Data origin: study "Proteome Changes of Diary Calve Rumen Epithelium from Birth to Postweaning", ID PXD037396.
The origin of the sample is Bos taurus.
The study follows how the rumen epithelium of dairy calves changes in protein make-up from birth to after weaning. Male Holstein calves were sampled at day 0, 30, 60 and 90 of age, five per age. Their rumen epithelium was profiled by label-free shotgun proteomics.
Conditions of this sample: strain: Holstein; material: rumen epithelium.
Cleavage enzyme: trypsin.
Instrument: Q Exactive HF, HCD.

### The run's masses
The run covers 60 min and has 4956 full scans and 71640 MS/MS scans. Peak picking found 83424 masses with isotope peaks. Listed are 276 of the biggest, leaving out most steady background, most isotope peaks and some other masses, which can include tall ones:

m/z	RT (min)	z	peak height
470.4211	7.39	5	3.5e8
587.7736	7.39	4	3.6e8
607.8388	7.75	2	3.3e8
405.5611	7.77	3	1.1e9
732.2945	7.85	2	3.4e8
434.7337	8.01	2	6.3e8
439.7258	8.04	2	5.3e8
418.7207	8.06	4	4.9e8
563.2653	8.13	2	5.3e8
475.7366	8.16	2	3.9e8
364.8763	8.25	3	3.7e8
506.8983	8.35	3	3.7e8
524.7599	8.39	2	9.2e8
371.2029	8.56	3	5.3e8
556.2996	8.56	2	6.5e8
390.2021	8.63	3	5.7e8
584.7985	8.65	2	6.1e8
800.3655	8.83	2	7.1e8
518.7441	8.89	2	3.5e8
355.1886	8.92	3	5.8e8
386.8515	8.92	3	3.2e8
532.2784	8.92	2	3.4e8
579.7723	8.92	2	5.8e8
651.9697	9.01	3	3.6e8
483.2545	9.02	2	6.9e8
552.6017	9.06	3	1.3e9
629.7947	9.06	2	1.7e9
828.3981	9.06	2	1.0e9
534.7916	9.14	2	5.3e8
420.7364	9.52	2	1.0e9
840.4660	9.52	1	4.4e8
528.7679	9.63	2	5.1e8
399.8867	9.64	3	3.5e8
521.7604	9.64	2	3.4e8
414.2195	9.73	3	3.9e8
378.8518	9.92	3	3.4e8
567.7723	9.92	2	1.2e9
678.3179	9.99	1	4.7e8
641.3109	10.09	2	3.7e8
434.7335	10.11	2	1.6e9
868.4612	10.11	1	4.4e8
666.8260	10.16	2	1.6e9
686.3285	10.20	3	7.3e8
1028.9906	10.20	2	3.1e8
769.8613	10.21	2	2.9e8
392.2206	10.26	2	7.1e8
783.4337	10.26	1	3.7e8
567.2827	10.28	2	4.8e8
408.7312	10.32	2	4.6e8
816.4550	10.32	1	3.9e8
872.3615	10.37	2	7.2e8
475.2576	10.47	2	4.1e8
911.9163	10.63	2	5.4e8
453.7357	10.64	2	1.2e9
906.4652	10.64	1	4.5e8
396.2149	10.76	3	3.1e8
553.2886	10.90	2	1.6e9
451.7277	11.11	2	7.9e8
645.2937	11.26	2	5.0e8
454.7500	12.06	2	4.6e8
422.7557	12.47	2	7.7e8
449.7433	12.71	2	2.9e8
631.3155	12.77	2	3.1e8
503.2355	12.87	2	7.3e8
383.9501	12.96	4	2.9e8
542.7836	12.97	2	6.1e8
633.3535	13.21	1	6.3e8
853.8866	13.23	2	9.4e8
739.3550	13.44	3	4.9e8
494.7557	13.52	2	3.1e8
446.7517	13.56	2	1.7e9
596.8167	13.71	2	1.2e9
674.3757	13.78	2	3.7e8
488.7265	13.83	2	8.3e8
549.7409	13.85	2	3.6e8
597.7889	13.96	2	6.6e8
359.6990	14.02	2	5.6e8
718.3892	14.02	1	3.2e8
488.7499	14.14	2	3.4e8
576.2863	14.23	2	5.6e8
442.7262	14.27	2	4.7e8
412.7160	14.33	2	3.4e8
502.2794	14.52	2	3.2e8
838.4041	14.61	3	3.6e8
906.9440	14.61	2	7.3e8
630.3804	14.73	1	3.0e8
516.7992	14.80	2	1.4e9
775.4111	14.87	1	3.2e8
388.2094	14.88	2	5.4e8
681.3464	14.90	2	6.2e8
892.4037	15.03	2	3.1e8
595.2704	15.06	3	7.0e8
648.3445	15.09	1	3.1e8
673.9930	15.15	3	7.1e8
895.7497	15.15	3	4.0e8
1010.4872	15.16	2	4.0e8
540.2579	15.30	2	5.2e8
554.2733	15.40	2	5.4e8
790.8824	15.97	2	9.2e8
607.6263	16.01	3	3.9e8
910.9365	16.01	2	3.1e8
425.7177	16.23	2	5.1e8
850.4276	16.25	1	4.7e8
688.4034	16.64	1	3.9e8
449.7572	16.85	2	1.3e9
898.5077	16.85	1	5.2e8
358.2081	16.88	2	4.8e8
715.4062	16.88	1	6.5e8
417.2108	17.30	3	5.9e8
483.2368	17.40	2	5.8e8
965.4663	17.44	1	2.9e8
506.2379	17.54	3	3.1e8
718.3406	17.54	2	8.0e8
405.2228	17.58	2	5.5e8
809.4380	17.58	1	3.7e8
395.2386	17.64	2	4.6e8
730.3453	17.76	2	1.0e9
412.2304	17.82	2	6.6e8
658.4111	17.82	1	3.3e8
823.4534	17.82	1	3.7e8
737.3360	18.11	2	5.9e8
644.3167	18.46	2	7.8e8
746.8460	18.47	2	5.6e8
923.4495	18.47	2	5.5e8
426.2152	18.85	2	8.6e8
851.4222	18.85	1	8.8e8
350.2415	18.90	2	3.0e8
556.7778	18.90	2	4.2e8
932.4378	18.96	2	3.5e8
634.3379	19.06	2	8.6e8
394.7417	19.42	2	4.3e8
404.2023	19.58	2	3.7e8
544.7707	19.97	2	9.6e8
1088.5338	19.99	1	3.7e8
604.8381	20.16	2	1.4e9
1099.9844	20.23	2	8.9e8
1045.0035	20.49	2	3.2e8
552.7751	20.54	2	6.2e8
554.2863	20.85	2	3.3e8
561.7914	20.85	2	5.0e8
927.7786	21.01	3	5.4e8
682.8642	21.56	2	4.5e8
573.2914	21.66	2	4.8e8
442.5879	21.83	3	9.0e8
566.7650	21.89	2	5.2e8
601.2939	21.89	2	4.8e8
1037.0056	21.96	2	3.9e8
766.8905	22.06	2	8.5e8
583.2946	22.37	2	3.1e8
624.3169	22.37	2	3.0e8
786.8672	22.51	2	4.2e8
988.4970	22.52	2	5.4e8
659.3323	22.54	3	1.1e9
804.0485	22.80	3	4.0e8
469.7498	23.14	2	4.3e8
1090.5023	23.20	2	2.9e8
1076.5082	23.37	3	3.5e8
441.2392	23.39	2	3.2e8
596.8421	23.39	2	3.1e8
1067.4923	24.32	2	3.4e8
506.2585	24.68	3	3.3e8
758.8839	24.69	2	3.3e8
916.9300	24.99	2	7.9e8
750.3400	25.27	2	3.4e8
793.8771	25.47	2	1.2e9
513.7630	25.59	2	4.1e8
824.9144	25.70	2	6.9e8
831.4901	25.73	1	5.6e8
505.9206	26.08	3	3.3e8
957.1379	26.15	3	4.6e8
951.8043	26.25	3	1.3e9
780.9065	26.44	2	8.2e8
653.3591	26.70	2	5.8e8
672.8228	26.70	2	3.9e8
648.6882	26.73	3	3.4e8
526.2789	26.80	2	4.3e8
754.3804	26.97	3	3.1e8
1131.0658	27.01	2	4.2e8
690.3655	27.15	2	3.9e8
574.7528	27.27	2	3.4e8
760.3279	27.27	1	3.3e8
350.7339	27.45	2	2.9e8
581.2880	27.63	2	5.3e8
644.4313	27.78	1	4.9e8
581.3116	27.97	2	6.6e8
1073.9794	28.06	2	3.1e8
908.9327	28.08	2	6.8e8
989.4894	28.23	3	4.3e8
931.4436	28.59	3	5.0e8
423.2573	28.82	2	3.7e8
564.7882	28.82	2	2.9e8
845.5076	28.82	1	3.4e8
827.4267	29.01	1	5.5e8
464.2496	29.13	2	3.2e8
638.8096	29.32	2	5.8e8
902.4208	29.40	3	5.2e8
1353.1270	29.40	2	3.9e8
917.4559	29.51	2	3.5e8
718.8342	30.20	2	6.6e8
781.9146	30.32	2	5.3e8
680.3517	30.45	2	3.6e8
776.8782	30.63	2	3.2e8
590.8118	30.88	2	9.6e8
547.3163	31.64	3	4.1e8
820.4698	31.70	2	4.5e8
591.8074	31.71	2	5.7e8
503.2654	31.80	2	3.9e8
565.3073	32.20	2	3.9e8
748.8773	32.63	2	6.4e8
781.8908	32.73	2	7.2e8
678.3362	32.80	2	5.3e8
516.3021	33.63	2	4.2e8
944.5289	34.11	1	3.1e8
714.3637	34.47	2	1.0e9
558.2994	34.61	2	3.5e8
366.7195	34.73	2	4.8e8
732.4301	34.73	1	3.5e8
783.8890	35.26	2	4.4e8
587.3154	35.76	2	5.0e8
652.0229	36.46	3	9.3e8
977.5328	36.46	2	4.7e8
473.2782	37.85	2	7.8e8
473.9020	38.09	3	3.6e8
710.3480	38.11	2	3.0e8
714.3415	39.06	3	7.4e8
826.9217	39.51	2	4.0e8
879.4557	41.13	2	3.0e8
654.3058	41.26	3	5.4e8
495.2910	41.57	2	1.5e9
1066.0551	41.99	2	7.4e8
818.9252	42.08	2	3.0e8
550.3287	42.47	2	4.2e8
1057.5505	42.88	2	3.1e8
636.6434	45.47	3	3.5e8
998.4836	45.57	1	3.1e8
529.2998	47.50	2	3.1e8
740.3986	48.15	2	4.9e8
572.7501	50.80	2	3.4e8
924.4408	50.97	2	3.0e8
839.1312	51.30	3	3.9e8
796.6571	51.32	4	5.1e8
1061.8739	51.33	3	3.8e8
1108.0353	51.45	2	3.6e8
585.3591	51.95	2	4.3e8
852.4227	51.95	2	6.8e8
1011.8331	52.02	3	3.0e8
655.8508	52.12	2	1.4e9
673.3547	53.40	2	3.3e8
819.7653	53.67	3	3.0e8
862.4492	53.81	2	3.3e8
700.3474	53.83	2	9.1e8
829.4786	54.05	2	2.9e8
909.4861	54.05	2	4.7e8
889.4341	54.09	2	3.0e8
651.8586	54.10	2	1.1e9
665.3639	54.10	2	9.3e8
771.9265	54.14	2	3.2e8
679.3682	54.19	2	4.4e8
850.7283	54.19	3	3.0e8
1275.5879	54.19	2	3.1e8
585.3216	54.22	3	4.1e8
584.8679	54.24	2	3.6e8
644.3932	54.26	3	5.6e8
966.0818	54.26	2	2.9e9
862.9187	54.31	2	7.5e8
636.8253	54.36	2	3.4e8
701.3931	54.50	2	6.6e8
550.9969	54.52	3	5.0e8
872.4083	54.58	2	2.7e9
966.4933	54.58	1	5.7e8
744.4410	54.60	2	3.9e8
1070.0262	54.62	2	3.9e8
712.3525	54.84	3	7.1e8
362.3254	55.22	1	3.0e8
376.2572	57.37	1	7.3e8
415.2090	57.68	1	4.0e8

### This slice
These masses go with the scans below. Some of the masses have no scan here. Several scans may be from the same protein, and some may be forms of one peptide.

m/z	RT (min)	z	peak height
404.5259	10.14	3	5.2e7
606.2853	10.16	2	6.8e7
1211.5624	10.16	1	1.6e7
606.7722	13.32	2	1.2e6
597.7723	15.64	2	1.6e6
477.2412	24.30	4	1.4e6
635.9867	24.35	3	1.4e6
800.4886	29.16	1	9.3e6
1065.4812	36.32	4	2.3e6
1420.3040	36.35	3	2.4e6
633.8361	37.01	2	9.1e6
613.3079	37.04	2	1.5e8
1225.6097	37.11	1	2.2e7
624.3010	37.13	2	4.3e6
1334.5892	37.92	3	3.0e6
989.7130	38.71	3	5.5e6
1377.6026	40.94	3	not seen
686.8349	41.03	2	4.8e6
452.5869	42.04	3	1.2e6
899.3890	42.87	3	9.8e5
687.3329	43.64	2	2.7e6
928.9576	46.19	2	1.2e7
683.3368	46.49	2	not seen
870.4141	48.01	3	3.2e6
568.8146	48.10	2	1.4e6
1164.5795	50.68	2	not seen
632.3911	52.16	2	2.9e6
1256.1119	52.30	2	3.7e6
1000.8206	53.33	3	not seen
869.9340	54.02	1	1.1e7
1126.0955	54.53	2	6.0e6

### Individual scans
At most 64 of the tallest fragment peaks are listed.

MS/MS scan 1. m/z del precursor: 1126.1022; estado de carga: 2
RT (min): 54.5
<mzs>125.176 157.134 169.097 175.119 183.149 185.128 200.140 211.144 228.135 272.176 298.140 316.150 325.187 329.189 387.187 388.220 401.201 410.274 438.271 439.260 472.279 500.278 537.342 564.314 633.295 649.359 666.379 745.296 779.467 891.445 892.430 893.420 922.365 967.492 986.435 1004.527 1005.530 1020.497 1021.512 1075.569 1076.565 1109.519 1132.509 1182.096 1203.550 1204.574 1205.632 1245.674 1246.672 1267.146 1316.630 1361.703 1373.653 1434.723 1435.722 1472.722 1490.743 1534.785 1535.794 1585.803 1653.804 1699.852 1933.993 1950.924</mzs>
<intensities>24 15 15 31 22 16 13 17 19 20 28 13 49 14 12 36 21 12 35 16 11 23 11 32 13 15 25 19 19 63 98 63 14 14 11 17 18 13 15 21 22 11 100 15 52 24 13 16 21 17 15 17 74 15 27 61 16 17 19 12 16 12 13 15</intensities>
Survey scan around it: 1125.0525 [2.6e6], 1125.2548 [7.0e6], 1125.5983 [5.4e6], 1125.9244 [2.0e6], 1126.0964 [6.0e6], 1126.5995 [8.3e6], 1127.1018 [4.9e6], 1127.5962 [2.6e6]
Matched peaks: 388.22 y4 | 633.30 y6 +NM | 922.37 y8 +C[+57.0215]E | 1132.51 y10 +PL | 1203.55 y11 +A | 1316.63 y12 +L | 1373.65 y13 +G | 1472.72 y14 +V | 1585.80 y15 +I | 1699.85 y16 +N | 439.26 b4 | 666.38 b6 +IN | 779.47 b7 +I | 649.36 b6-NH3 | 325.19 int PIN | 438.27 int LPIN | 537.34 int PINIV | 745.30 int PLC[+57.0215]ENM
Ranked matches:
#1 LDLPINIVGLAPLC[+57.0215]ENMPSGK (probable, 90%)
Source protein: Cytosol aminopeptidase (LAP3, P00727)

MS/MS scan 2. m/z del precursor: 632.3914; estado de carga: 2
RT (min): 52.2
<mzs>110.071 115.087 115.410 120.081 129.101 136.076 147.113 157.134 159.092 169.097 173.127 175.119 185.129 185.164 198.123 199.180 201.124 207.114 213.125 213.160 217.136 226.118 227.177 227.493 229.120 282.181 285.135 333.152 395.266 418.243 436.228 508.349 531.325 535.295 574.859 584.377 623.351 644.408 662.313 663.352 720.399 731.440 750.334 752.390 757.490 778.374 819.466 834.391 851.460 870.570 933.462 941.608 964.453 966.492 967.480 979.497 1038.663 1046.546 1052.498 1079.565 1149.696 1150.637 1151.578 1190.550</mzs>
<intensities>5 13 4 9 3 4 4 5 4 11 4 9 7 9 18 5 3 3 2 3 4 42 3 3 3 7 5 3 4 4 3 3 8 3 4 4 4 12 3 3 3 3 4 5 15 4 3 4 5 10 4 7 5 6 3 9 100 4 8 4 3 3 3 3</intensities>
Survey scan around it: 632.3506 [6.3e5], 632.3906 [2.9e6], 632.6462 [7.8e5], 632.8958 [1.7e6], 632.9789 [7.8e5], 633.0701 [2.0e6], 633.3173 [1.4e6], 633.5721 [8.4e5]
Matched peaks: 175.12 y1 +R | 418.24 y4 +TAA | 531.33 y5 +L | 644.41 y6 +L | 757.49 y7 +L | 870.57 y8 +I | 941.61 y9 +A | 1038.66 y10 +P | 226.12 b2 +PQ | 1149.70 y11-NH3 | 574.86 y11-H2O²⁺ | 198.12 a2 | 157.13 int AI-CO | 169.10 int PA | 185.13 int AI | 199.18 int IL-CO | 227.18 int IL | 282.18 int PAI | 395.27 int PAIL | 508.35 int PAILL
Ranked matches:
#1 PQPAILLLTAAR (confident, 99%)
Source protein: Torsin-1A-interacting protein 1 (TOR1AIP1, F1N4E5)

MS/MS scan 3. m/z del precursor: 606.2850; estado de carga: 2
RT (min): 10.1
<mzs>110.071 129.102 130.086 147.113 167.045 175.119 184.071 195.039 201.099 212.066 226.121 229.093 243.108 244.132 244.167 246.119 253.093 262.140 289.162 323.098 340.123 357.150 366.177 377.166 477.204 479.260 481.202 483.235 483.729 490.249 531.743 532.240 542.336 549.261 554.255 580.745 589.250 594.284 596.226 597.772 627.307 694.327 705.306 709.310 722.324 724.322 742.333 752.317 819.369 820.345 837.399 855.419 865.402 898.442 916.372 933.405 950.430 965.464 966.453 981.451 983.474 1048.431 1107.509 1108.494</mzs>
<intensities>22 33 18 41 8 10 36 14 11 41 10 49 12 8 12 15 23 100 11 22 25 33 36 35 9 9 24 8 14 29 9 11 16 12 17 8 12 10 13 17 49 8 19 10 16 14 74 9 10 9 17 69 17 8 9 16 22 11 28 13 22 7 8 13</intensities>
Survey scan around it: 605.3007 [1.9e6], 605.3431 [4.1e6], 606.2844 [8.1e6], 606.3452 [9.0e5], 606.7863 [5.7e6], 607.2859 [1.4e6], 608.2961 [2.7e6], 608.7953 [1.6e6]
Matched peaks: 147.11 y1 +K | 262.14 y2 +D | 377.17 y3 +D | 490.25 y4 +I | 627.31 y5 +H | 742.33 y6 +D | 855.42 y7 +I | 983.47 y8 +Q | 549.26 y9²⁺ +N | 229.09 b2 +NN | 357.15 b3 +Q | 722.32 b6 +IDH | 950.43 b8 +ID | 129.10 y1-H2O | 130.09 y1-NH3 | 244.13 y2-H2O | 724.32 y6-H2O | 837.40 y7-H2O | 965.46 y8-H2O | 966.45 y8-NH3 | 483.24 y8-H2O²⁺ | 483.73 y8-NH3²⁺ | 212.07 b2-NH3 | 340.12 b3-NH3 | 933.41 b8-NH3 | 1048.43 b9-NH3 | 201.10 a2 | 694.33 a6 | 597.77 parent-NH3²⁺ | 243.11 int NQ | 253.09 int DH | 366.18 int IDH | 479.26 int IDHI | 481.20 int DHID | 110.07 imm. H
Ranked matches:
#1 NNQIDHIDDK (confident, 99%)
Source protein: Lumican (LUM, Q05443)

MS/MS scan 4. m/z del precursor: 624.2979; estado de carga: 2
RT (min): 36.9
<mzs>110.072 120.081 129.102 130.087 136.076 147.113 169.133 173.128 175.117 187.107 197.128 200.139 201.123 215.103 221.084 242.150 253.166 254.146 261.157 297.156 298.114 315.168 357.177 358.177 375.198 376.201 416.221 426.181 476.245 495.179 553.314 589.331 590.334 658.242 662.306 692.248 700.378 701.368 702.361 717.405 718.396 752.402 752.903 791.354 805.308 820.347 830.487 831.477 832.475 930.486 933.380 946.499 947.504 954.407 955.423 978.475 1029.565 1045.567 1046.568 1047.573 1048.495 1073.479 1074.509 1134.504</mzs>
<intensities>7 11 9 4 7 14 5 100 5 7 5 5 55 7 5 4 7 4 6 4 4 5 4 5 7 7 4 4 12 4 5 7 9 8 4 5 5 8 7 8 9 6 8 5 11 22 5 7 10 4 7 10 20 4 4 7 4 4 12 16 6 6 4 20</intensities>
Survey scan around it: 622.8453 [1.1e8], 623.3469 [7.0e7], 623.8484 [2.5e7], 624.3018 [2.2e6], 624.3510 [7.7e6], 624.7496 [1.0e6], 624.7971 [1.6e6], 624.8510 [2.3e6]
Matched peaks: 147.11 y1 +K | 820.35 y6 | 1134.50 y9 +SNI | 201.12 b2 +IS | 315.17 b3 +N | 662.31 b6 +IPD[+21.9819] | 791.35 b7 +E | 954.41 b8 +Y | 129.10 y1-H2O | 130.09 y1-NH3 | 297.16 b3-H2O | 173.13 a2 | 120.08 imm. F | 136.08 imm. Y
Ranked matches:
#1 ISNIPDEYFK with a sodium ion in place of a proton (+21.982 Da); the site is not settled (probable, 90%)
Source protein: Lumican (LUM, Q05443)

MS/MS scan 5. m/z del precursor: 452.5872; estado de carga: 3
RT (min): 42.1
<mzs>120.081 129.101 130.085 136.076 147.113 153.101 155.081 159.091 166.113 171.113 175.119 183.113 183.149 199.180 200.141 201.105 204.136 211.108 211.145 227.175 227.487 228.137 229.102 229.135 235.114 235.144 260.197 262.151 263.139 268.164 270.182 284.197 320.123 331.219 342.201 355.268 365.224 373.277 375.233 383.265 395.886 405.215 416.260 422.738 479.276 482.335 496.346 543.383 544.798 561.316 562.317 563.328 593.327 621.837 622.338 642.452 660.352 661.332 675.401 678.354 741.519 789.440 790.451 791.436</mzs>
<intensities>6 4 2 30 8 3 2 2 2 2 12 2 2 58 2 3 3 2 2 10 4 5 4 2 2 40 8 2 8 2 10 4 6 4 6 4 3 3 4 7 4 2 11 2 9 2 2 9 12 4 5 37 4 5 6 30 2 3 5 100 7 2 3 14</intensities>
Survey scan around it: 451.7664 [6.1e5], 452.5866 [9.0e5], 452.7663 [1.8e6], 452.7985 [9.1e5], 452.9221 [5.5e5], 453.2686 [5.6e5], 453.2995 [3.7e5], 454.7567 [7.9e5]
Matched peaks: 175.12 y1 +R | 331.22 y2 +R | 166.11 y2²⁺ | 365.22 y6²⁺ | 422.74 y7²⁺ +D | 479.28 y8²⁺ +L | 544.80 y9²⁺ +M | 593.33 y10²⁺ +P | 395.89 y10³⁺ | 621.84 y11²⁺ +G | 171.11 b2 +LG | 268.16 b3 +P | 153.10 b2-H2O | 622.34 y11²⁺ 13C
Ranked matches:
#1 LGPMLDVLADRR (probable, 90%)
Source protein: Mannosyl-oligosaccharide glucosidase (MOGS, A0A3Q1M9D9)
Further peaks fit a co-eluting peptide: ILDFGLAR [z=2] - 227.18 b2 | 342.20 b3 | 416.26 y4 | 563.33 y5 | 678.35 y6 | 791.44 y7

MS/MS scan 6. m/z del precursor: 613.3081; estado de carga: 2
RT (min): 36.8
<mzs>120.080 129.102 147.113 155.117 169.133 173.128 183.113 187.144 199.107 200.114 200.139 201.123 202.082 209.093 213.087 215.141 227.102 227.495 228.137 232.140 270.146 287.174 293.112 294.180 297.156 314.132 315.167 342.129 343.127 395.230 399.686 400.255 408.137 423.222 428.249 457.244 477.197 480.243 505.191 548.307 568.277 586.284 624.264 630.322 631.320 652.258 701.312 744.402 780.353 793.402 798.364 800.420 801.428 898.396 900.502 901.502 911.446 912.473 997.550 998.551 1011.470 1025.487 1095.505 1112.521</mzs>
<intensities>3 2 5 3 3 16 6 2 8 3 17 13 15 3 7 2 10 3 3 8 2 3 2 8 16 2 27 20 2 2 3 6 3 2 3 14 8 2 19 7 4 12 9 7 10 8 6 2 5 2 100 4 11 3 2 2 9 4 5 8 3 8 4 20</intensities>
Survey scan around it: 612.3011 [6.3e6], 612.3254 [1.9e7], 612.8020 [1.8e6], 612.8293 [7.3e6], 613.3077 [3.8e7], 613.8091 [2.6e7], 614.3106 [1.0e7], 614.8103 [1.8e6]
Relative to scan 4, this peptide measures about 21.98 Da lighter. The peaks in common include scan 4's b2, b3 and y1. Shifted by that mass: that scan's y6 to 798.36, y9 to 1112.52.
Matched peaks: 147.11 y1 +K | 294.18 y2 +F | 457.24 y3 +Y | 586.28 y4 +E | 701.31 y5 +D | 798.36 y6 +P | 399.69 y6²⁺ | 911.45 y7 +I | 1025.49 y8 +N | 1112.52 y9 +S | 201.12 b2 +IS | 315.17 b3 +N | 428.25 b4 +I | 129.10 y1-H2O | 568.28 y4-H2O | 780.35 y6-H2O | 1095.51 y9-NH3 | 183.11 b2-H2O | 297.16 b3-H2O | 173.13 a2 | 287.17 a3 | 400.26 a4 | 202.08 int SN | 213.09 int PD | 293.11 int EY | 342.13 int PDE | 408.14 int DEY | 505.19 int PDEY | 652.26 int PDEYF | 120.08 imm. F
Ranked matches:
#1 ISNIPDEYFK (confident, 99%)
Source protein: Lumican (LUM, Q05443)

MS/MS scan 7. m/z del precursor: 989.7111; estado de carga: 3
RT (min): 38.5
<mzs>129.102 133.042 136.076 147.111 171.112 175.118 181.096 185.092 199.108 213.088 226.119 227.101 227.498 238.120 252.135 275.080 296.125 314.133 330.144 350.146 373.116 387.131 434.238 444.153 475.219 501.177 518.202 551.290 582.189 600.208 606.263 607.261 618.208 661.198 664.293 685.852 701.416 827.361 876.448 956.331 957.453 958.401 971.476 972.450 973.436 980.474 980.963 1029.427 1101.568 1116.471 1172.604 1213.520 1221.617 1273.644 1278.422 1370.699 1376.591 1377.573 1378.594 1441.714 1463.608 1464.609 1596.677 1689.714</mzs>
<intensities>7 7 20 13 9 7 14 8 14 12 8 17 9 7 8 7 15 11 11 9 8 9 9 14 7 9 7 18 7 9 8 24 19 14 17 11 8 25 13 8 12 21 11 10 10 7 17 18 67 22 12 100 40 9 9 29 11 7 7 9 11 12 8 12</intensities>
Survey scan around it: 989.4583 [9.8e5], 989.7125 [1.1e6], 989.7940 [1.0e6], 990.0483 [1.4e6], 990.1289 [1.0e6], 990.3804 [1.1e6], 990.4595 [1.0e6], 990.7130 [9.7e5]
Matched peaks: 147.11 y1 +K | 664.29 y5 | 827.36 y6 +Y | 958.40 y7 +M | 1029.43 y8 +A | 1116.47 y9 +S | 1213.52 y10 +P | 607.26 y10²⁺ | 1376.59 y11 +Y | 1463.61 y12 +S | 1689.71 y14 +PE | 618.21 b6 | 1278.42 b11 | 129.10 y1-H2O | 600.21 b6-H2O | 296.13 int PES-H2O | 314.13 int PES | 373.12 int PN[+0.9840]C[+57.0215] | 387.13 int PEC[+57.0215] | 444.15 int PN[+0.9840]C[+57.0215]A | 501.18 int PEC[+57.0215]N | 133.04 imm. C(cam) | 136.08 imm. Y | 1464.61 y12 13C
Ranked matches:
#1 SSPN[+0.9840]C[+57.0215]APEC[+57.0215]NC[+57.0215]PESYPSAMYC[+57.0215]DELK (likely, 80%)
Source protein: Lumican (LUM, Q05443), if the peptide is right

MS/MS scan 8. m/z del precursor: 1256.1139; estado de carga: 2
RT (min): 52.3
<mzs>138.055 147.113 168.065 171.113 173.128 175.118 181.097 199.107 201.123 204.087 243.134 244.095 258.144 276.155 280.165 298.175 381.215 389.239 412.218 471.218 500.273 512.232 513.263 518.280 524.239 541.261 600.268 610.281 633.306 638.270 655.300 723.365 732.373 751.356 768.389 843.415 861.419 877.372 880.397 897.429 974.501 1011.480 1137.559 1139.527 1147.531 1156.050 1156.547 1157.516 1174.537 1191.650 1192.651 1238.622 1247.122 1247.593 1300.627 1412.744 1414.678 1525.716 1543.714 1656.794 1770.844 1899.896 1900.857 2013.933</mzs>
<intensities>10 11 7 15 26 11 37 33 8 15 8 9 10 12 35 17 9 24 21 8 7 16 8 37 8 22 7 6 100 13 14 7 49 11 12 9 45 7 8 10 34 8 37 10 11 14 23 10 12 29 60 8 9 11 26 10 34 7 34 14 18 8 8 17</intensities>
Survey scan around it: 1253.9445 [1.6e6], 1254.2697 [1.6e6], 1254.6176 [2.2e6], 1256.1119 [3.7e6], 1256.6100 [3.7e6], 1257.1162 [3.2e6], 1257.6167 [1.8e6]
Matched peaks: 147.11 y1 +K | 276.16 y2 +E | 389.24 y3 +L | 518.28 y4 +E | 633.31 y5 +N[+0.9840] | 732.37 y6 +V | 861.42 y7 +E | 974.50 y8 +L | 1137.56 y9 +Y | 1300.63 y10 +Y | 1414.68 y11 +N | 1543.71 y12 +E | 1656.79 y13 +L | 1770.84 y14 +N | 1899.90 y15 +E | 2013.93 y16 +N | 1156.05 y19²⁺ +PTV | 201.12 b2 +SI | 298.18 b3 +P | 258.14 y2-H2O | 500.27 y4-H2O | 843.42 y7-H2O | 1525.72 y12-H2O | 1147.53 y19-NH3²⁺ | 280.17 b3-H2O | 381.22 b4-H2O | 723.37 b7-H2O | 173.13 a2 | 1247.59 parent-NH3²⁺ | 171.11 int PT-CO | 181.10 int PT-H2O | 199.11 int PT | 243.13 int LE | 244.10 int NE | 412.22 int PTVN | 471.22 int NENL | 541.26 int PTVNE | 655.30 int PTVNEN | 1156.55 y19²⁺ 13C
Ranked matches:
#1 SIPTVNENLENYYLEVN[+0.9840]ELEK (confident, 99%)
Source protein: Lumican (LUM, Q05443)

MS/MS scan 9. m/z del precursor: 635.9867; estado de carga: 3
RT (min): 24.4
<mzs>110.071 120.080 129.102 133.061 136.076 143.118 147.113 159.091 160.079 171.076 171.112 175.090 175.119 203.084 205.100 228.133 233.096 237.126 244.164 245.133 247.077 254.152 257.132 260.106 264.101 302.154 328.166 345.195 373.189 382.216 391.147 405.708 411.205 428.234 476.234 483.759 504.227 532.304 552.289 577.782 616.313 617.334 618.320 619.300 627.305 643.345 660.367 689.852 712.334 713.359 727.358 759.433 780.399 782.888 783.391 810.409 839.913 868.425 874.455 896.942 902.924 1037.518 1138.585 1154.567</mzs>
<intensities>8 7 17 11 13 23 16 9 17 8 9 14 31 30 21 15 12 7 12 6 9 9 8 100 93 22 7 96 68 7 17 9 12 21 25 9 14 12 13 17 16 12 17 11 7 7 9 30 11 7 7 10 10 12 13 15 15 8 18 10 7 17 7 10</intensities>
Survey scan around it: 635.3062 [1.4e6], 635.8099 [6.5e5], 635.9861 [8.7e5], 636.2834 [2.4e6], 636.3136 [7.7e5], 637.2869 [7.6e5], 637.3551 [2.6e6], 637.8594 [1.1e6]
Matched peaks: 175.12 y1 +R | 713.36 y7 | 810.41 y8 +P | 405.71 y8²⁺ | 483.76 y9²⁺ +R | 552.29 y10²⁺ +H | 689.85 y12²⁺ +FQ | 782.89 y13²⁺ +W | 839.91 y14²⁺ +N | 896.94 y15²⁺ +N | 228.13 b2 +LN | 110.07 imm. H | 120.08 imm. F | 159.09 imm. W | 783.39 y13²⁺ 13C
Ranked matches:
#1 LNNWFQHRPPGASPER (confident, 99%)
Source protein: Mannosyl-oligosaccharide glucosidase (MOGS, A0A3Q1M9D9)

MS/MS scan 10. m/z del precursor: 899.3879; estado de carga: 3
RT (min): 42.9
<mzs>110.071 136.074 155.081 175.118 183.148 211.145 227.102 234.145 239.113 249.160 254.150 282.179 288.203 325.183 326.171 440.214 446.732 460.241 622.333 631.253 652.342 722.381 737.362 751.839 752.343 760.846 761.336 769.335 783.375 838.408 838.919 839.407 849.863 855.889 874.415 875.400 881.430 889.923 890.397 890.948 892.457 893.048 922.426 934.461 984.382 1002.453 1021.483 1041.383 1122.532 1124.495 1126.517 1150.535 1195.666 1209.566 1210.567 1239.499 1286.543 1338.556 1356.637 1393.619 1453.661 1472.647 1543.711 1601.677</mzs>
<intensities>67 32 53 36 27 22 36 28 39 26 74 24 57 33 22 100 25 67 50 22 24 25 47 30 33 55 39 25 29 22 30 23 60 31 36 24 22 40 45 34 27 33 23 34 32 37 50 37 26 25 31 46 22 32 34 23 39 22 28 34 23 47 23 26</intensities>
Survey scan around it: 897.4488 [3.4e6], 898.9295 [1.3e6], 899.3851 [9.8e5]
Matched peaks: 175.12 y1 +R | 622.33 y6 | 737.36 y7 +D | 874.42 y8 +H | 1021.48 y9 +F | 1150.54 y10 +E | 1393.62 y12 +GW | 855.89 y15²⁺ +GPY | 239.11 b2 +HT | 984.38 b9 | 893.05 parent-NH3³⁺ | 254.15 int VGP | 110.07 imm. H | 136.07 imm. Y
Ranked matches:
#1 HTC[+57.0215]EQGDGVGPYGWEFHDGVSFGR as its M+2 isotope (probable, 90%)
Source protein: Mannosyl-oligosaccharide glucosidase (MOGS, A0A3Q1M9D9)

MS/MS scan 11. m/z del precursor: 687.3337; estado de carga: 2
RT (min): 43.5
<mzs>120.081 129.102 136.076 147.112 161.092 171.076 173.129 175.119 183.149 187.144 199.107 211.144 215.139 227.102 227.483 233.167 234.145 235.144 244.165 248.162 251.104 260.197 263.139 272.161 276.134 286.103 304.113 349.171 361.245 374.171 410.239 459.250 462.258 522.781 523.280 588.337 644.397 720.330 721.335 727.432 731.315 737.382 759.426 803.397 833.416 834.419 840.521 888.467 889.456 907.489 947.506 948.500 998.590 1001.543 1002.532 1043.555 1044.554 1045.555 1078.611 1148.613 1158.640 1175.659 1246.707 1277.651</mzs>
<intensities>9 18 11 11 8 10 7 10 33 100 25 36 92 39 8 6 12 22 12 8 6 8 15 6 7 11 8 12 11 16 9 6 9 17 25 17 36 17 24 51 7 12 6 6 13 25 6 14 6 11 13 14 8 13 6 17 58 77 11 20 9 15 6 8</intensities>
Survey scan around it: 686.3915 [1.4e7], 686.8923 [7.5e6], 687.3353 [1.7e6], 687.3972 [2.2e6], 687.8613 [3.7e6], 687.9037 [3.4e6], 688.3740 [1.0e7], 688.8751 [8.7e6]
Matched peaks: 147.11 y1 +K | 234.15 y2 +S | 349.17 y3 +N[+0.9840] | 462.26 y4 +I | 737.38 y6 +FQ | 907.49 y8 +GI | 304.11 b3 +STD | 129.10 y1-H2O | 171.08 b2-H2O | 286.10 b3-H2O | 161.09 a2 | 120.08 imm. F | 136.08 imm. Y
Ranked matches:
#1 STDYGIFQIN[+0.9840]SK (probable, 90%)
Source protein: Lysozyme C, tracheal isozyme (Q27996) (or a close relative)

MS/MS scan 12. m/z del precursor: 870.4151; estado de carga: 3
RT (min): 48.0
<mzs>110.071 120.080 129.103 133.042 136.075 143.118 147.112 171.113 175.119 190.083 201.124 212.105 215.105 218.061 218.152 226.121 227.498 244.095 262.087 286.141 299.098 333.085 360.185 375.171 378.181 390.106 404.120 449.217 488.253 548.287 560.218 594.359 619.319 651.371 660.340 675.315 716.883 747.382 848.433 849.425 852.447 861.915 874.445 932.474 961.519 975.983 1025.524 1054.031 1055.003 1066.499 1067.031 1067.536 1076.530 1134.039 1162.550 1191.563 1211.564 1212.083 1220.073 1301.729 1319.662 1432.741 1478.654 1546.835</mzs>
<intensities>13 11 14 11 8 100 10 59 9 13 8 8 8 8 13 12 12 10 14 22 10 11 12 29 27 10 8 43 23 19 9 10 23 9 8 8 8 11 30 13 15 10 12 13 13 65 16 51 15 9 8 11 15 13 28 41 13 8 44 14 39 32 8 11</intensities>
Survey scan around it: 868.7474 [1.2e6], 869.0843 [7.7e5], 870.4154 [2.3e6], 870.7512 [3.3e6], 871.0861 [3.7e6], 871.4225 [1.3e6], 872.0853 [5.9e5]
Matched peaks: 147.11 y1 +K | 218.15 y2 +A | 378.18 y3 +C[+57.0215] | 449.22 y4 +A | 548.29 y5 +V | 619.32 y6 +A | 747.38 y7 +Q | 848.43 y8 +T | 961.52 y9 +I | 1076.53 y10 +D | 1191.56 y11 +D | 1319.66 y12 +K | 660.34 y12²⁺ | 1432.74 y13 +L | 716.88 y13²⁺ | 852.45 y16²⁺ +SAL | 932.47 y17²⁺ +C[+57.0215] | 975.98 y18²⁺ +S | 1025.52 y19²⁺ +V | 1054.03 y20²⁺ +G | 1134.04 y21²⁺ +C[+57.0215] | 1162.55 y22²⁺ +G | 1220.07 y23²⁺ +N[+0.9840] | 171.11 b2 +AV | 286.14 b3 +N[+0.9840] | 560.22 b6 +GC[+57.0215]G | 129.10 y1-H2O | 201.12 y2-NH3 | 1211.56 y23-NH3²⁺ | 143.12 a2 | 215.11 int VN[+0.9840] | 218.06 int GC[+57.0215] | 333.09 int N[+0.9840]GC[+57.0215] | 390.11 int N[+0.9840]GC[+57.0215]G | 133.04 imm. C(cam)
Ranked matches:
#1 AVN[+0.9840]GC[+57.0215]GVSC[+57.0215]SALLKDDITQAVAC[+57.0215]AK (confident, 99%)
Source protein: Lysozyme C, tracheal isozyme (Q27996)

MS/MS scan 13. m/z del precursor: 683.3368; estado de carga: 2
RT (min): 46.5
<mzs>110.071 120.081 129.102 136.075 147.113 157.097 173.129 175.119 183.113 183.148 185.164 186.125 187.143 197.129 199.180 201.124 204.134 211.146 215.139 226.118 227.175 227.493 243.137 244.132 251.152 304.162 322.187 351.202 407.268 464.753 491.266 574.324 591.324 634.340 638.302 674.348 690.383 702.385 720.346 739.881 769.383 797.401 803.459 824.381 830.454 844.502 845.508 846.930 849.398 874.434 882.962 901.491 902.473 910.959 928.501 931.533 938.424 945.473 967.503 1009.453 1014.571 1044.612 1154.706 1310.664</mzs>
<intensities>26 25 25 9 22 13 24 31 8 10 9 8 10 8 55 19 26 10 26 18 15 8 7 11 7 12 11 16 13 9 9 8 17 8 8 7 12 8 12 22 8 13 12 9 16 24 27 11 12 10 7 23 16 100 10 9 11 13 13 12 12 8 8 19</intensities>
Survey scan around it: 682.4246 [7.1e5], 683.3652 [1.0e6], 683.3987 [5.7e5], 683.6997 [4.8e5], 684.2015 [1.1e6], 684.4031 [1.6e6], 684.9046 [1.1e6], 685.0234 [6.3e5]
Matched peaks: 147.11 y1 +K | 491.27 y4 +C[+57.0215]LA | 638.30 y5 +M[+15.9949] | 824.38 y6 +W | 938.42 y7 +N | 1009.45 y8 +A | 157.10 b2 +GV | 244.13 b3 +S | 201.12 y2-NH3 | 226.12 b3-H2O | 129.10 a2
Ranked matches:
#1 GVSLANWM[+15.9949]C[+57.0215]LAK (confident, 99%)
Source protein: Lysozyme C, tracheal isozyme (Q27996)

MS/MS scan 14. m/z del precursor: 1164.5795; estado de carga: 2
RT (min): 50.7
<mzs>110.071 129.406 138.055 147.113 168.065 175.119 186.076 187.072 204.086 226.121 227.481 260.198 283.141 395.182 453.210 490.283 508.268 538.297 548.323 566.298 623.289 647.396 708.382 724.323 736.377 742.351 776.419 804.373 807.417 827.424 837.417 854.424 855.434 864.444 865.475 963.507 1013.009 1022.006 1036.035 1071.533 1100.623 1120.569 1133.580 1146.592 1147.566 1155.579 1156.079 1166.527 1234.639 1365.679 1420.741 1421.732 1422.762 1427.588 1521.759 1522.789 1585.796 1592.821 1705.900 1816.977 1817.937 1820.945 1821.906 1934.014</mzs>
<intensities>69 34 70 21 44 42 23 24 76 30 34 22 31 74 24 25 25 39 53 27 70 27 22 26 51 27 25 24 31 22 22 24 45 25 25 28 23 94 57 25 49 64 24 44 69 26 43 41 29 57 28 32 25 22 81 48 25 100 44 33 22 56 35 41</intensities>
Matched peaks: 175.12 y1 +R | 548.32 y4 +PYL | 647.40 y5 +V | 776.42 y6 +E | 1133.58 y9 +NKD | 1234.64 y10 +T | 1365.68 y11 +M | 1521.76 y13 +GV | 1592.82 y14 +A | 1705.90 y15 +I | 1820.95 y16 +D | 1934.01 y17 +L | 1036.04 y18²⁺ +H | 1071.53 y19²⁺ +A | 395.18 b3 +WAH | 508.27 b4 +L | 623.29 b5 +D | 736.38 b6 +I | 807.42 b7 +A | 864.44 b8 +G | 963.51 b9 +V | 708.38 a6 | 1155.58 parent-H2O²⁺ | 1156.08 parent-NH3²⁺ | 110.07 imm. H
Ranked matches:
#1 WAHLDIAGVMTNKDEVPYLR (probable, 90%)
Source protein: Cytosol aminopeptidase (LAP3, P00727)

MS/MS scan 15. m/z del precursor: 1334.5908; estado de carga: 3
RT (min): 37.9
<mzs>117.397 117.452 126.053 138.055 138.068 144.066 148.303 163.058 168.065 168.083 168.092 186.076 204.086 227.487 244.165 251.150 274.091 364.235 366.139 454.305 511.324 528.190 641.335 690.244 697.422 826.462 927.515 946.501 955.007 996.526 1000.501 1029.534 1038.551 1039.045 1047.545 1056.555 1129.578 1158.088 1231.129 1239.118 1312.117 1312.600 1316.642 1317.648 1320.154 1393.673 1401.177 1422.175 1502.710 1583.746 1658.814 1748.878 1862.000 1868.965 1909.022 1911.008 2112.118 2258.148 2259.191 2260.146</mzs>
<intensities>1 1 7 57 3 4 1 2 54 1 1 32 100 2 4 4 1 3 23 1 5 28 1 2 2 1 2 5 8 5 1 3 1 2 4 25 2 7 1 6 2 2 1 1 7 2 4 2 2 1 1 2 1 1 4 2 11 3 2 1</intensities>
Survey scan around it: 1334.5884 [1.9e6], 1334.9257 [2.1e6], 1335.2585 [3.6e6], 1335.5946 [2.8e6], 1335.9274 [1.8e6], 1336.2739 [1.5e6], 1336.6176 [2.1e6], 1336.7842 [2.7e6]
Matched peaks: 244.17 y2 +PK | 454.31 y4 +PL | 511.32 y5 +G | 697.42 y7 +SV | 826.46 y8 +E | 927.52 y9 +T | 251.15 b2 +LH | 364.24 b3 +I | 641.34 b5 +NY | 138.06 oxonium HexNAc fragment | 144.07 oxonium HexNAc fragment | 168.07 oxonium HexNAc-2H2O | 186.08 oxonium HexNAc-H2O | 204.09 oxonium HexNAc | 366.14 oxonium HexHexNAc | 528.19 oxonium Hex2HexNAc | 955.01 Y0²⁺ | 1056.56 Y1²⁺ | 1129.58 Y1+Fuc²⁺ | 1158.09 Y2²⁺ | 1231.13 Y2+Fuc²⁺ | 1239.12 Y3²⁺ | 1320.15 Y4²⁺ | 1401.18 Y5²⁺ | 1909.02 Y0 | 2112.12 Y1 | 2258.15 Y1+Fuc
Ranked matches:
#1 LHINYNN[+2092.7452]LTESVGPLPK (probable, 90%)
Source protein: Lumican (LUM, Q05443)

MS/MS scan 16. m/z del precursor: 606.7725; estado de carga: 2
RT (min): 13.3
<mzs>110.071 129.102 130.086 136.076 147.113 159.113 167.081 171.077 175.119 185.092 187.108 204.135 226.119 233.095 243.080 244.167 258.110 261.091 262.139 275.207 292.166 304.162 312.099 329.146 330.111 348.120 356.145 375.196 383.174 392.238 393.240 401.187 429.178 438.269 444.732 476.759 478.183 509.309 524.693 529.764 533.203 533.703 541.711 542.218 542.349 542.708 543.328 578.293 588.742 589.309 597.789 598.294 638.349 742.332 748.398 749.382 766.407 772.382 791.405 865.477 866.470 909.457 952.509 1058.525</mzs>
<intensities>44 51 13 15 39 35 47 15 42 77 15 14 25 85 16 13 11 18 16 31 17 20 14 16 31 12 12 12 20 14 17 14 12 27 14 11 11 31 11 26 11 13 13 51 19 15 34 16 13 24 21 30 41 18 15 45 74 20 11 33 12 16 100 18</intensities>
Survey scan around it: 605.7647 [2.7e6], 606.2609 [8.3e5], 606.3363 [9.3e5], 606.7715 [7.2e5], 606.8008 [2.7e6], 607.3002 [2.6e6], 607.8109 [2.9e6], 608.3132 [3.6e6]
Matched peaks: 147.11 y1 +K | 244.17 y2 +P | 772.38 y7 | 909.46 y8 +H | 129.10 y1-H2O | 130.09 y1-NH3 | 110.07 imm. H
Ranked matches:
#1 MDGHDSPQTPK (unlikely, 20%)
#2 NN[+0.9840]QIDHIDDK (unlikely, 15%)

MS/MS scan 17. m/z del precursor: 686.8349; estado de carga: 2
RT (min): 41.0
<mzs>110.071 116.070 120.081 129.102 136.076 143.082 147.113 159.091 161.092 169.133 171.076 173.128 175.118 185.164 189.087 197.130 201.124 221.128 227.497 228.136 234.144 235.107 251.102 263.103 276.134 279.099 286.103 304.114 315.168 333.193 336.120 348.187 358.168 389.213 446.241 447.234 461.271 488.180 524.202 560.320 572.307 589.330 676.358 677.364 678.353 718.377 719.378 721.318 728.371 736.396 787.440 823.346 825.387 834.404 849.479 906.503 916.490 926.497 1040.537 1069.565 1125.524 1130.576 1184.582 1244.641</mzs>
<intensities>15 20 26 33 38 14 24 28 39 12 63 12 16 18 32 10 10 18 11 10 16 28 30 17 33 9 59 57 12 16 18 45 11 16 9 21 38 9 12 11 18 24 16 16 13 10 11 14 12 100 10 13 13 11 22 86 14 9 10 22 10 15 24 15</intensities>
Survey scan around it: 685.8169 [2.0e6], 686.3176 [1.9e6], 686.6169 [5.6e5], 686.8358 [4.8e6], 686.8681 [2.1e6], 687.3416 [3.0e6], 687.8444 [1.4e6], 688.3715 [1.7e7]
Compared with scan 11, the neutral mass is about 1.00 Da lighter. Shared peaks include that scan's b3, y1 and y2. Moved by the same mass: scan 11's y4 to 461.27, y6 to 736.40, y8 to 906.50.
Matched peaks: 147.11 y1 +K | 234.14 y2 +S | 348.19 y3 +N | 461.27 y4 +I | 589.33 y5 +Q | 736.40 y6 +F | 849.48 y7 +I | 906.50 y8 +G | 1069.57 y9 +Y | 1184.58 y10 +D | 189.09 b2 +ST | 304.11 b3 +D | 524.20 b5 +YG | 129.10 y1-H2O | 572.31 y5-NH3 | 719.38 y6-NH3 | 171.08 b2-H2O | 286.10 b3-H2O | 161.09 a2 | 228.14 int IN | 251.10 int DY-CO | 276.13 int FQ | 279.10 int DY | 315.17 int INS | 336.12 int DYG | 446.24 int GIFQ | 120.08 imm. F | 136.08 imm. Y
Ranked matches:
#1 STDYGIFQINSK (probable, 90%)
Source protein: Lysozyme C, tracheal isozyme (Q27996) (or a close relative)
Further peaks fit a co-eluting peptide: KNDVENILNWK [z=2] - 333.19 y2 | 447.23 y3 | 560.32 y4 | 787.44 y6 | 916.49 y7 | 926.50 b8 | 1040.54 b9 | 1130.58 y9

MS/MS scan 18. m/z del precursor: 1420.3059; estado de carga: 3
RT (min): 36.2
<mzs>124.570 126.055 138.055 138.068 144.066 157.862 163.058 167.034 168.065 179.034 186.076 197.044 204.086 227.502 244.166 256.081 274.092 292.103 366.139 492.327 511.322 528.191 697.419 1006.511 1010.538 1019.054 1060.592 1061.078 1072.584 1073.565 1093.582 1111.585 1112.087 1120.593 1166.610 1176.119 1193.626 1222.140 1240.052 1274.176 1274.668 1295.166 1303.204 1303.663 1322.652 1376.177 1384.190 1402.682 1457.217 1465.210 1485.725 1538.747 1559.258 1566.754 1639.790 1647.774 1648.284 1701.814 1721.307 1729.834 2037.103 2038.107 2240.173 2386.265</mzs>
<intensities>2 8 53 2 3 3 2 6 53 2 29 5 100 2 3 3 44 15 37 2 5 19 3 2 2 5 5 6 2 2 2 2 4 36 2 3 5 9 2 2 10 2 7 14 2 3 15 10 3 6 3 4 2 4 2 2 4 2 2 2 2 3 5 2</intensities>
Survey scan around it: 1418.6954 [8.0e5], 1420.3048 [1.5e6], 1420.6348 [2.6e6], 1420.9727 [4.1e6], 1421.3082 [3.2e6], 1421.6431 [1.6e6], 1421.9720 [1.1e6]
Matched peaks: 244.17 y2 +PK | 511.32 y5 +GPL | 697.42 y7 +SV | 492.33 b4 | 1093.58 b9-NH3 | 1193.63 b10-H2O | 138.06 oxonium HexNAc fragment | 144.07 oxonium HexNAc fragment | 168.07 oxonium HexNAc-2H2O | 186.08 oxonium HexNAc-H2O | 204.09 oxonium HexNAc | 274.09 oxonium NeuAc-H2O | 292.10 oxonium NeuAc | 366.14 oxonium HexHexNAc | 528.19 oxonium Hex2HexNAc | 1019.05 Y0²⁺ | 1120.59 Y1²⁺ | 1222.14 Y2²⁺ | 1295.17 Y2+Fuc²⁺ | 1384.19 Y4²⁺ | 1465.21 Y5²⁺ | 2037.10 Y0 | 2240.17 Y1 | 2386.27 Y1+Fuc | 2038.11 Y0 13C
Ranked matches:
#1 KLHINYNN[+2221.7878]LTESVGPLPK (probable, 90%)
Source protein: Lumican (LUM, Q05443)

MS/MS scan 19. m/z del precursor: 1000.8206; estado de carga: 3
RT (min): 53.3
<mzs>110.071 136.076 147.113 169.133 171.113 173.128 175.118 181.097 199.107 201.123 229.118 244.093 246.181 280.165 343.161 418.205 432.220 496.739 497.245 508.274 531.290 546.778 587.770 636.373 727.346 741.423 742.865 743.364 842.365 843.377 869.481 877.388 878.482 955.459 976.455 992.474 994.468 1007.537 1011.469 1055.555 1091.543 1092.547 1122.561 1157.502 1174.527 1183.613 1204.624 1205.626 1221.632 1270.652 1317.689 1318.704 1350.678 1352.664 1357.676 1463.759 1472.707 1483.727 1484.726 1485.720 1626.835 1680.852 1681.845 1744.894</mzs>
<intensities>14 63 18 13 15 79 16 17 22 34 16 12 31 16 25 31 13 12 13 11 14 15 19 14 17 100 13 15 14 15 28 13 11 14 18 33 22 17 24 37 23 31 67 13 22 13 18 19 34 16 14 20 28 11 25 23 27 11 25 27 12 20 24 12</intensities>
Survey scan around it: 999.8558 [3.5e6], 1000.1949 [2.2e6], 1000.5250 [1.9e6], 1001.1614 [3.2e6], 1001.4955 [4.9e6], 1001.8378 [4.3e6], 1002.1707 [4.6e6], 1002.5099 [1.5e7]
Against scan 8, this peptide measures about 489.23 Da heavier. Shared peaks include scan 8's b2 and y1. Shifted by that mass: scan 8's y8 to 1463.76 (y12 here).
Matched peaks: 147.11 y1 +K | 246.18 y2 +V | 508.27 y4 +FD | 636.37 y5 +K | 1007.54 y8 +ELE | 1122.56 y9 +N[+0.9840] | 1221.63 y10 +V | 1350.68 y11 +E | 1463.76 y12 +L | 1626.84 y13 +Y | 201.12 b2 +SI | 280.17 b3-H2O | 173.13 a2 | 343.16 int VNE | 136.08 imm. Y
Ranked matches:
#1 SIPTVNENLENYYLEVN[+0.9840]ELEKFDVK (confident, 99%)
Source protein: Lumican (LUM, Q05443)

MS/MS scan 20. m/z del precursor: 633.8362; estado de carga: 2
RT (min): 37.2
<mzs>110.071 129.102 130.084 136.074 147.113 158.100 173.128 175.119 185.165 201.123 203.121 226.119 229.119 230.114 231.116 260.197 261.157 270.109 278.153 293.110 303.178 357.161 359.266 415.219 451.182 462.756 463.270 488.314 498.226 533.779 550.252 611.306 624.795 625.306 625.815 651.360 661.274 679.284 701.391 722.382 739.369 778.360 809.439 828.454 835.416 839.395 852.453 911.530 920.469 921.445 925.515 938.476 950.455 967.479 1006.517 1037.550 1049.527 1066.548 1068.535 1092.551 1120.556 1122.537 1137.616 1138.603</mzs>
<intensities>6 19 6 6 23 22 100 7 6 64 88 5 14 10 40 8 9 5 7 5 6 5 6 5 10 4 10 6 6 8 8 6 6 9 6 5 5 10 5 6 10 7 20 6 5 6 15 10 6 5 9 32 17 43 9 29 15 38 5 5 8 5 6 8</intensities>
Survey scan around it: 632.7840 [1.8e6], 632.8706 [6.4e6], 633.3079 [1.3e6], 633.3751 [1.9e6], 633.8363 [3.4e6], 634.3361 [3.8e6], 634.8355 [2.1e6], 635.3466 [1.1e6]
Matched peaks: none made
Ranked matches: not identified

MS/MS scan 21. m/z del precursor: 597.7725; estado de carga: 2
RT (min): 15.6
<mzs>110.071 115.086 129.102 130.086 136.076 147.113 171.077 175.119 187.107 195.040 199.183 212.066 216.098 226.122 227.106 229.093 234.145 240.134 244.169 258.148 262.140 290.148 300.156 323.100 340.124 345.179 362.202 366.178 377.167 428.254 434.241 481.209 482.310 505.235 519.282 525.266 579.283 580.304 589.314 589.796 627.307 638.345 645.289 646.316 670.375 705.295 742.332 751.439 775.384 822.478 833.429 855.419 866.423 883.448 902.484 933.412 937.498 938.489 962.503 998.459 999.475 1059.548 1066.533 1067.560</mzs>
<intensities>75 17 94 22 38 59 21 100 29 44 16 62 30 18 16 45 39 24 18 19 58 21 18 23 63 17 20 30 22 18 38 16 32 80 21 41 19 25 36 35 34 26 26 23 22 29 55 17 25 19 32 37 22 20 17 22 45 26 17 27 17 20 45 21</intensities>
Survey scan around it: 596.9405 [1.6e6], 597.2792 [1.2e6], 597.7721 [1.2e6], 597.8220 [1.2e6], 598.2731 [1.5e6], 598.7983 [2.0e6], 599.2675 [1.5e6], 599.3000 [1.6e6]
Matched peaks: 147.11 y1 +K | 262.14 y2 +D | 377.17 y3 +D | 627.31 y5 +HI | 742.33 y6 +D | 855.42 y7 +I | 212.07 b2 +N[-17.0265]N | 340.12 b3 +Q | 705.30 b6 +IDH | 933.41 b8 +ID | 129.10 y1-H2O | 130.09 y1-NH3 | 195.04 b2-NH3 | 323.10 b3-NH3 | 366.18 int IDH | 110.07 imm. H
Ranked matches:
#1 N[-17.0265]NQIDHIDDK (unlikely, 25%)
#2 NN[-17.0265]QIDHIDDK (unlikely, 25%)
#3 NNQ[-17.0265]IDHIDDK (unlikely, 25%)
Source protein: Lumican (LUM, Q05443), if the peptide is right

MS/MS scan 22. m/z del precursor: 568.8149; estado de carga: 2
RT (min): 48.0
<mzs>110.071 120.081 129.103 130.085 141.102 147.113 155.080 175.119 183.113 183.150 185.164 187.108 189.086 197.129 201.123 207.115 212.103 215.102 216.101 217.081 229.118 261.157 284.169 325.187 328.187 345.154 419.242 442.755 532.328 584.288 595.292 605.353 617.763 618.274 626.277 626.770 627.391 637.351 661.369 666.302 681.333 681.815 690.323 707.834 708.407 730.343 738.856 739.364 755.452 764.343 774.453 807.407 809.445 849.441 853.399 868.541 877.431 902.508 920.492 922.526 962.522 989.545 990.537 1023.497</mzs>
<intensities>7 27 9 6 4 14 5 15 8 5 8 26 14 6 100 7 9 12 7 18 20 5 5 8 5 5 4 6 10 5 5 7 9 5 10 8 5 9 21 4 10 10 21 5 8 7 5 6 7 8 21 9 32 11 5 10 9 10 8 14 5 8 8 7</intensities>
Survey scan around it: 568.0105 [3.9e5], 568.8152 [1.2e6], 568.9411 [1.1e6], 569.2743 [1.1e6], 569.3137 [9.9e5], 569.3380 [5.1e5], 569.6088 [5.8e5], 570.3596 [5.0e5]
Matched peaks: 175.12 y1 +R | 419.24 y3 +ML | 532.33 y4 +L | 661.37 y5 +E | 774.45 y6 +I | 902.51 y7 +Q | 989.55 y8 +S | 442.76 y7-H2O²⁺ | 345.15 b3-H2O | 207.12 a2 | 120.08 imm. F
Ranked matches:
#1 FSQIELMLR (probable, 90%)
Source protein: Ankyrin repeat domain 22 (ANKRD22, A2VDV1)

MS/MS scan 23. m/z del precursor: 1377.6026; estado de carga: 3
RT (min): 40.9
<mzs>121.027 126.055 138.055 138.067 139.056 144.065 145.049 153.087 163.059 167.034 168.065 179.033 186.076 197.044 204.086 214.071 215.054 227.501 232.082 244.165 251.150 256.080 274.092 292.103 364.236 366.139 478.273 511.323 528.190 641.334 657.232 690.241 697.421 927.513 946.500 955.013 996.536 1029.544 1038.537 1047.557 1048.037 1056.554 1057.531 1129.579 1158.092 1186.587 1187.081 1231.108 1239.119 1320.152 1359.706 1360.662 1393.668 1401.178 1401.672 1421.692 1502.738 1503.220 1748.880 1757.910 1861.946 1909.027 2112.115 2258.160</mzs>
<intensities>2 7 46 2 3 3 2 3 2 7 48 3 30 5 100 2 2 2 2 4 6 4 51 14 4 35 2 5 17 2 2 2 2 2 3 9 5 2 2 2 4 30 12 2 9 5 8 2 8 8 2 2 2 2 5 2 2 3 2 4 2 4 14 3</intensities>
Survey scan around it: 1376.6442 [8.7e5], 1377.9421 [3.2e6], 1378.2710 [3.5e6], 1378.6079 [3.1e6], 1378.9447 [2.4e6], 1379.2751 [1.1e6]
Matched peaks: 244.17 y2 +PK | 511.32 y5 +GPL | 697.42 y7 +SV | 927.51 y9 +TE | 251.15 b2 +LH | 364.24 b3 +I | 478.27 b4 +N | 641.33 b5 +Y | 138.06 oxonium HexNAc fragment | 144.07 oxonium HexNAc fragment | 168.07 oxonium HexNAc-2H2O | 186.08 oxonium HexNAc-H2O | 204.09 oxonium HexNAc | 274.09 oxonium NeuAc-H2O | 292.10 oxonium NeuAc | 366.14 oxonium HexHexNAc | 528.19 oxonium Hex2HexNAc | 657.23 oxonium HexHexNAcNeuAc | 955.01 Y0²⁺ | 1056.55 Y1²⁺ | 1129.58 Y1+Fuc²⁺ | 1158.09 Y2²⁺ | 1231.11 Y2+Fuc²⁺ | 1239.12 Y3²⁺ | 1320.15 Y4²⁺ | 1401.18 Y5²⁺ | 1909.03 Y0 | 2112.12 Y1 | 2258.16 Y1+Fuc | 1401.67 Y5²⁺ 13C
Ranked matches:
#1 LHINYNN[+2221.7878]LTESVGPLPK (probable, 90%)
Source protein: Lumican (LUM, Q05443)

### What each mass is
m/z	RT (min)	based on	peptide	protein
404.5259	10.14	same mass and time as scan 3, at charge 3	NNQIDHIDDK	LUM
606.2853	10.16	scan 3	NNQIDHIDDK	LUM
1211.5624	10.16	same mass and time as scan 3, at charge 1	NNQIDHIDDK	LUM
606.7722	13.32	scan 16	MDGHDSPQTPK (only a guess)	-
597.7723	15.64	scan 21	N[-17.0265]NQIDHIDDK (only a guess)	LUM, if the peptide is right
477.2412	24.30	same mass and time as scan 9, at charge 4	LNNWFQHRPPGASPER	MOGS
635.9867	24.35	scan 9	LNNWFQHRPPGASPER	MOGS
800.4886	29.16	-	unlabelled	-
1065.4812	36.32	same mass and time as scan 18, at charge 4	KLHINYNN[+2221.7878]LTESVGPLPK	LUM
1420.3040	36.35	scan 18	KLHINYNN[+2221.7878]LTESVGPLPK	LUM
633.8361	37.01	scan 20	unlabelled	-
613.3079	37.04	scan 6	ISNIPDEYFK	LUM
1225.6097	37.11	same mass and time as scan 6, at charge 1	ISNIPDEYFK	LUM
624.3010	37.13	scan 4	ISNIPDEYFK with a sodium ion in place of a proton (+21.982 Da) (unlocalised)	LUM
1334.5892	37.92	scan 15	LHINYNN[+2092.7452]LTESVGPLPK	LUM
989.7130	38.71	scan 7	SSPN[+0.9840]C[+57.0215]APEC[+57.0215]NC[+57.0215]PESYPSAMYC[+57.0215]DELK (uncertain)	LUM, if the peptide is right
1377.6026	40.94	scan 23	LHINYNN[+2221.7878]LTESVGPLPK	LUM
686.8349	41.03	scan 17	STDYGIFQINSK	Lysozyme C, tracheal isozyme (Q27996) (or a close relative)
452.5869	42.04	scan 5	LGPMLDVLADRR	MOGS
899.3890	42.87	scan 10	HTC[+57.0215]EQGDGVGPYGWEFHDGVSFGR as its M+2 isotope	MOGS
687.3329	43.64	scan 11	STDYGIFQIN[+0.9840]SK	Lysozyme C, tracheal isozyme (Q27996) (or a close relative)
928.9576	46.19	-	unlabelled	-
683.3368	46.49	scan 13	GVSLANWM[+15.9949]C[+57.0215]LAK	Lysozyme C, tracheal isozyme (Q27996)
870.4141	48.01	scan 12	AVN[+0.9840]GC[+57.0215]GVSC[+57.0215]SALLKDDITQAVAC[+57.0215]AK	Lysozyme C, tracheal isozyme (Q27996)
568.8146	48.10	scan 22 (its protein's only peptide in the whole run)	FSQIELMLR	ANKRD22 (rests on one peptide)
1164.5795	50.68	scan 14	WAHLDIAGVMTNKDEVPYLR	LAP3
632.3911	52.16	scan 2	PQPAILLLTAAR	TOR1AIP1
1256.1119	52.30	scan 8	SIPTVNENLENYYLEVN[+0.9840]ELEK	LUM
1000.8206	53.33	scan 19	SIPTVNENLENYYLEVN[+0.9840]ELEKFDVK	LUM
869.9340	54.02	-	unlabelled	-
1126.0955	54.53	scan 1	LDLPINIVGLAPLC[+57.0215]ENMPSGK	LAP3

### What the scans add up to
- Scans 1 and 14: 2 peptides of Cytosol aminopeptidase (LAP3, P00727). These scans cover residues 322-342 and 477-496 of its 519 residues.
- Scans 3, 4, 6, 8, 15, 18, 19 and 23: 6 peptides of Lumican (LUM, Q05443). These scans cover residues 79-88, 124-141, 221-230 and 272-296 of its 342 residues. Scans 7 and 21 may belong here too.
- Scans 5, 9 and 10: 3 peptides of Mannosyl-oligosaccharide glucosidase (MOGS, A0A3Q1M9D9). These scans cover residues 135-158, 281-296 and 711-722 of its 839 residues.
- Scans 11, 12, 13 and 17: 3 peptides of Lysozyme C, tracheal isozyme (Q27996). These scans cover residues 40-51, 69-80 and 91-115 of its 147 residues. 1 of the peptides could also come from a close relative.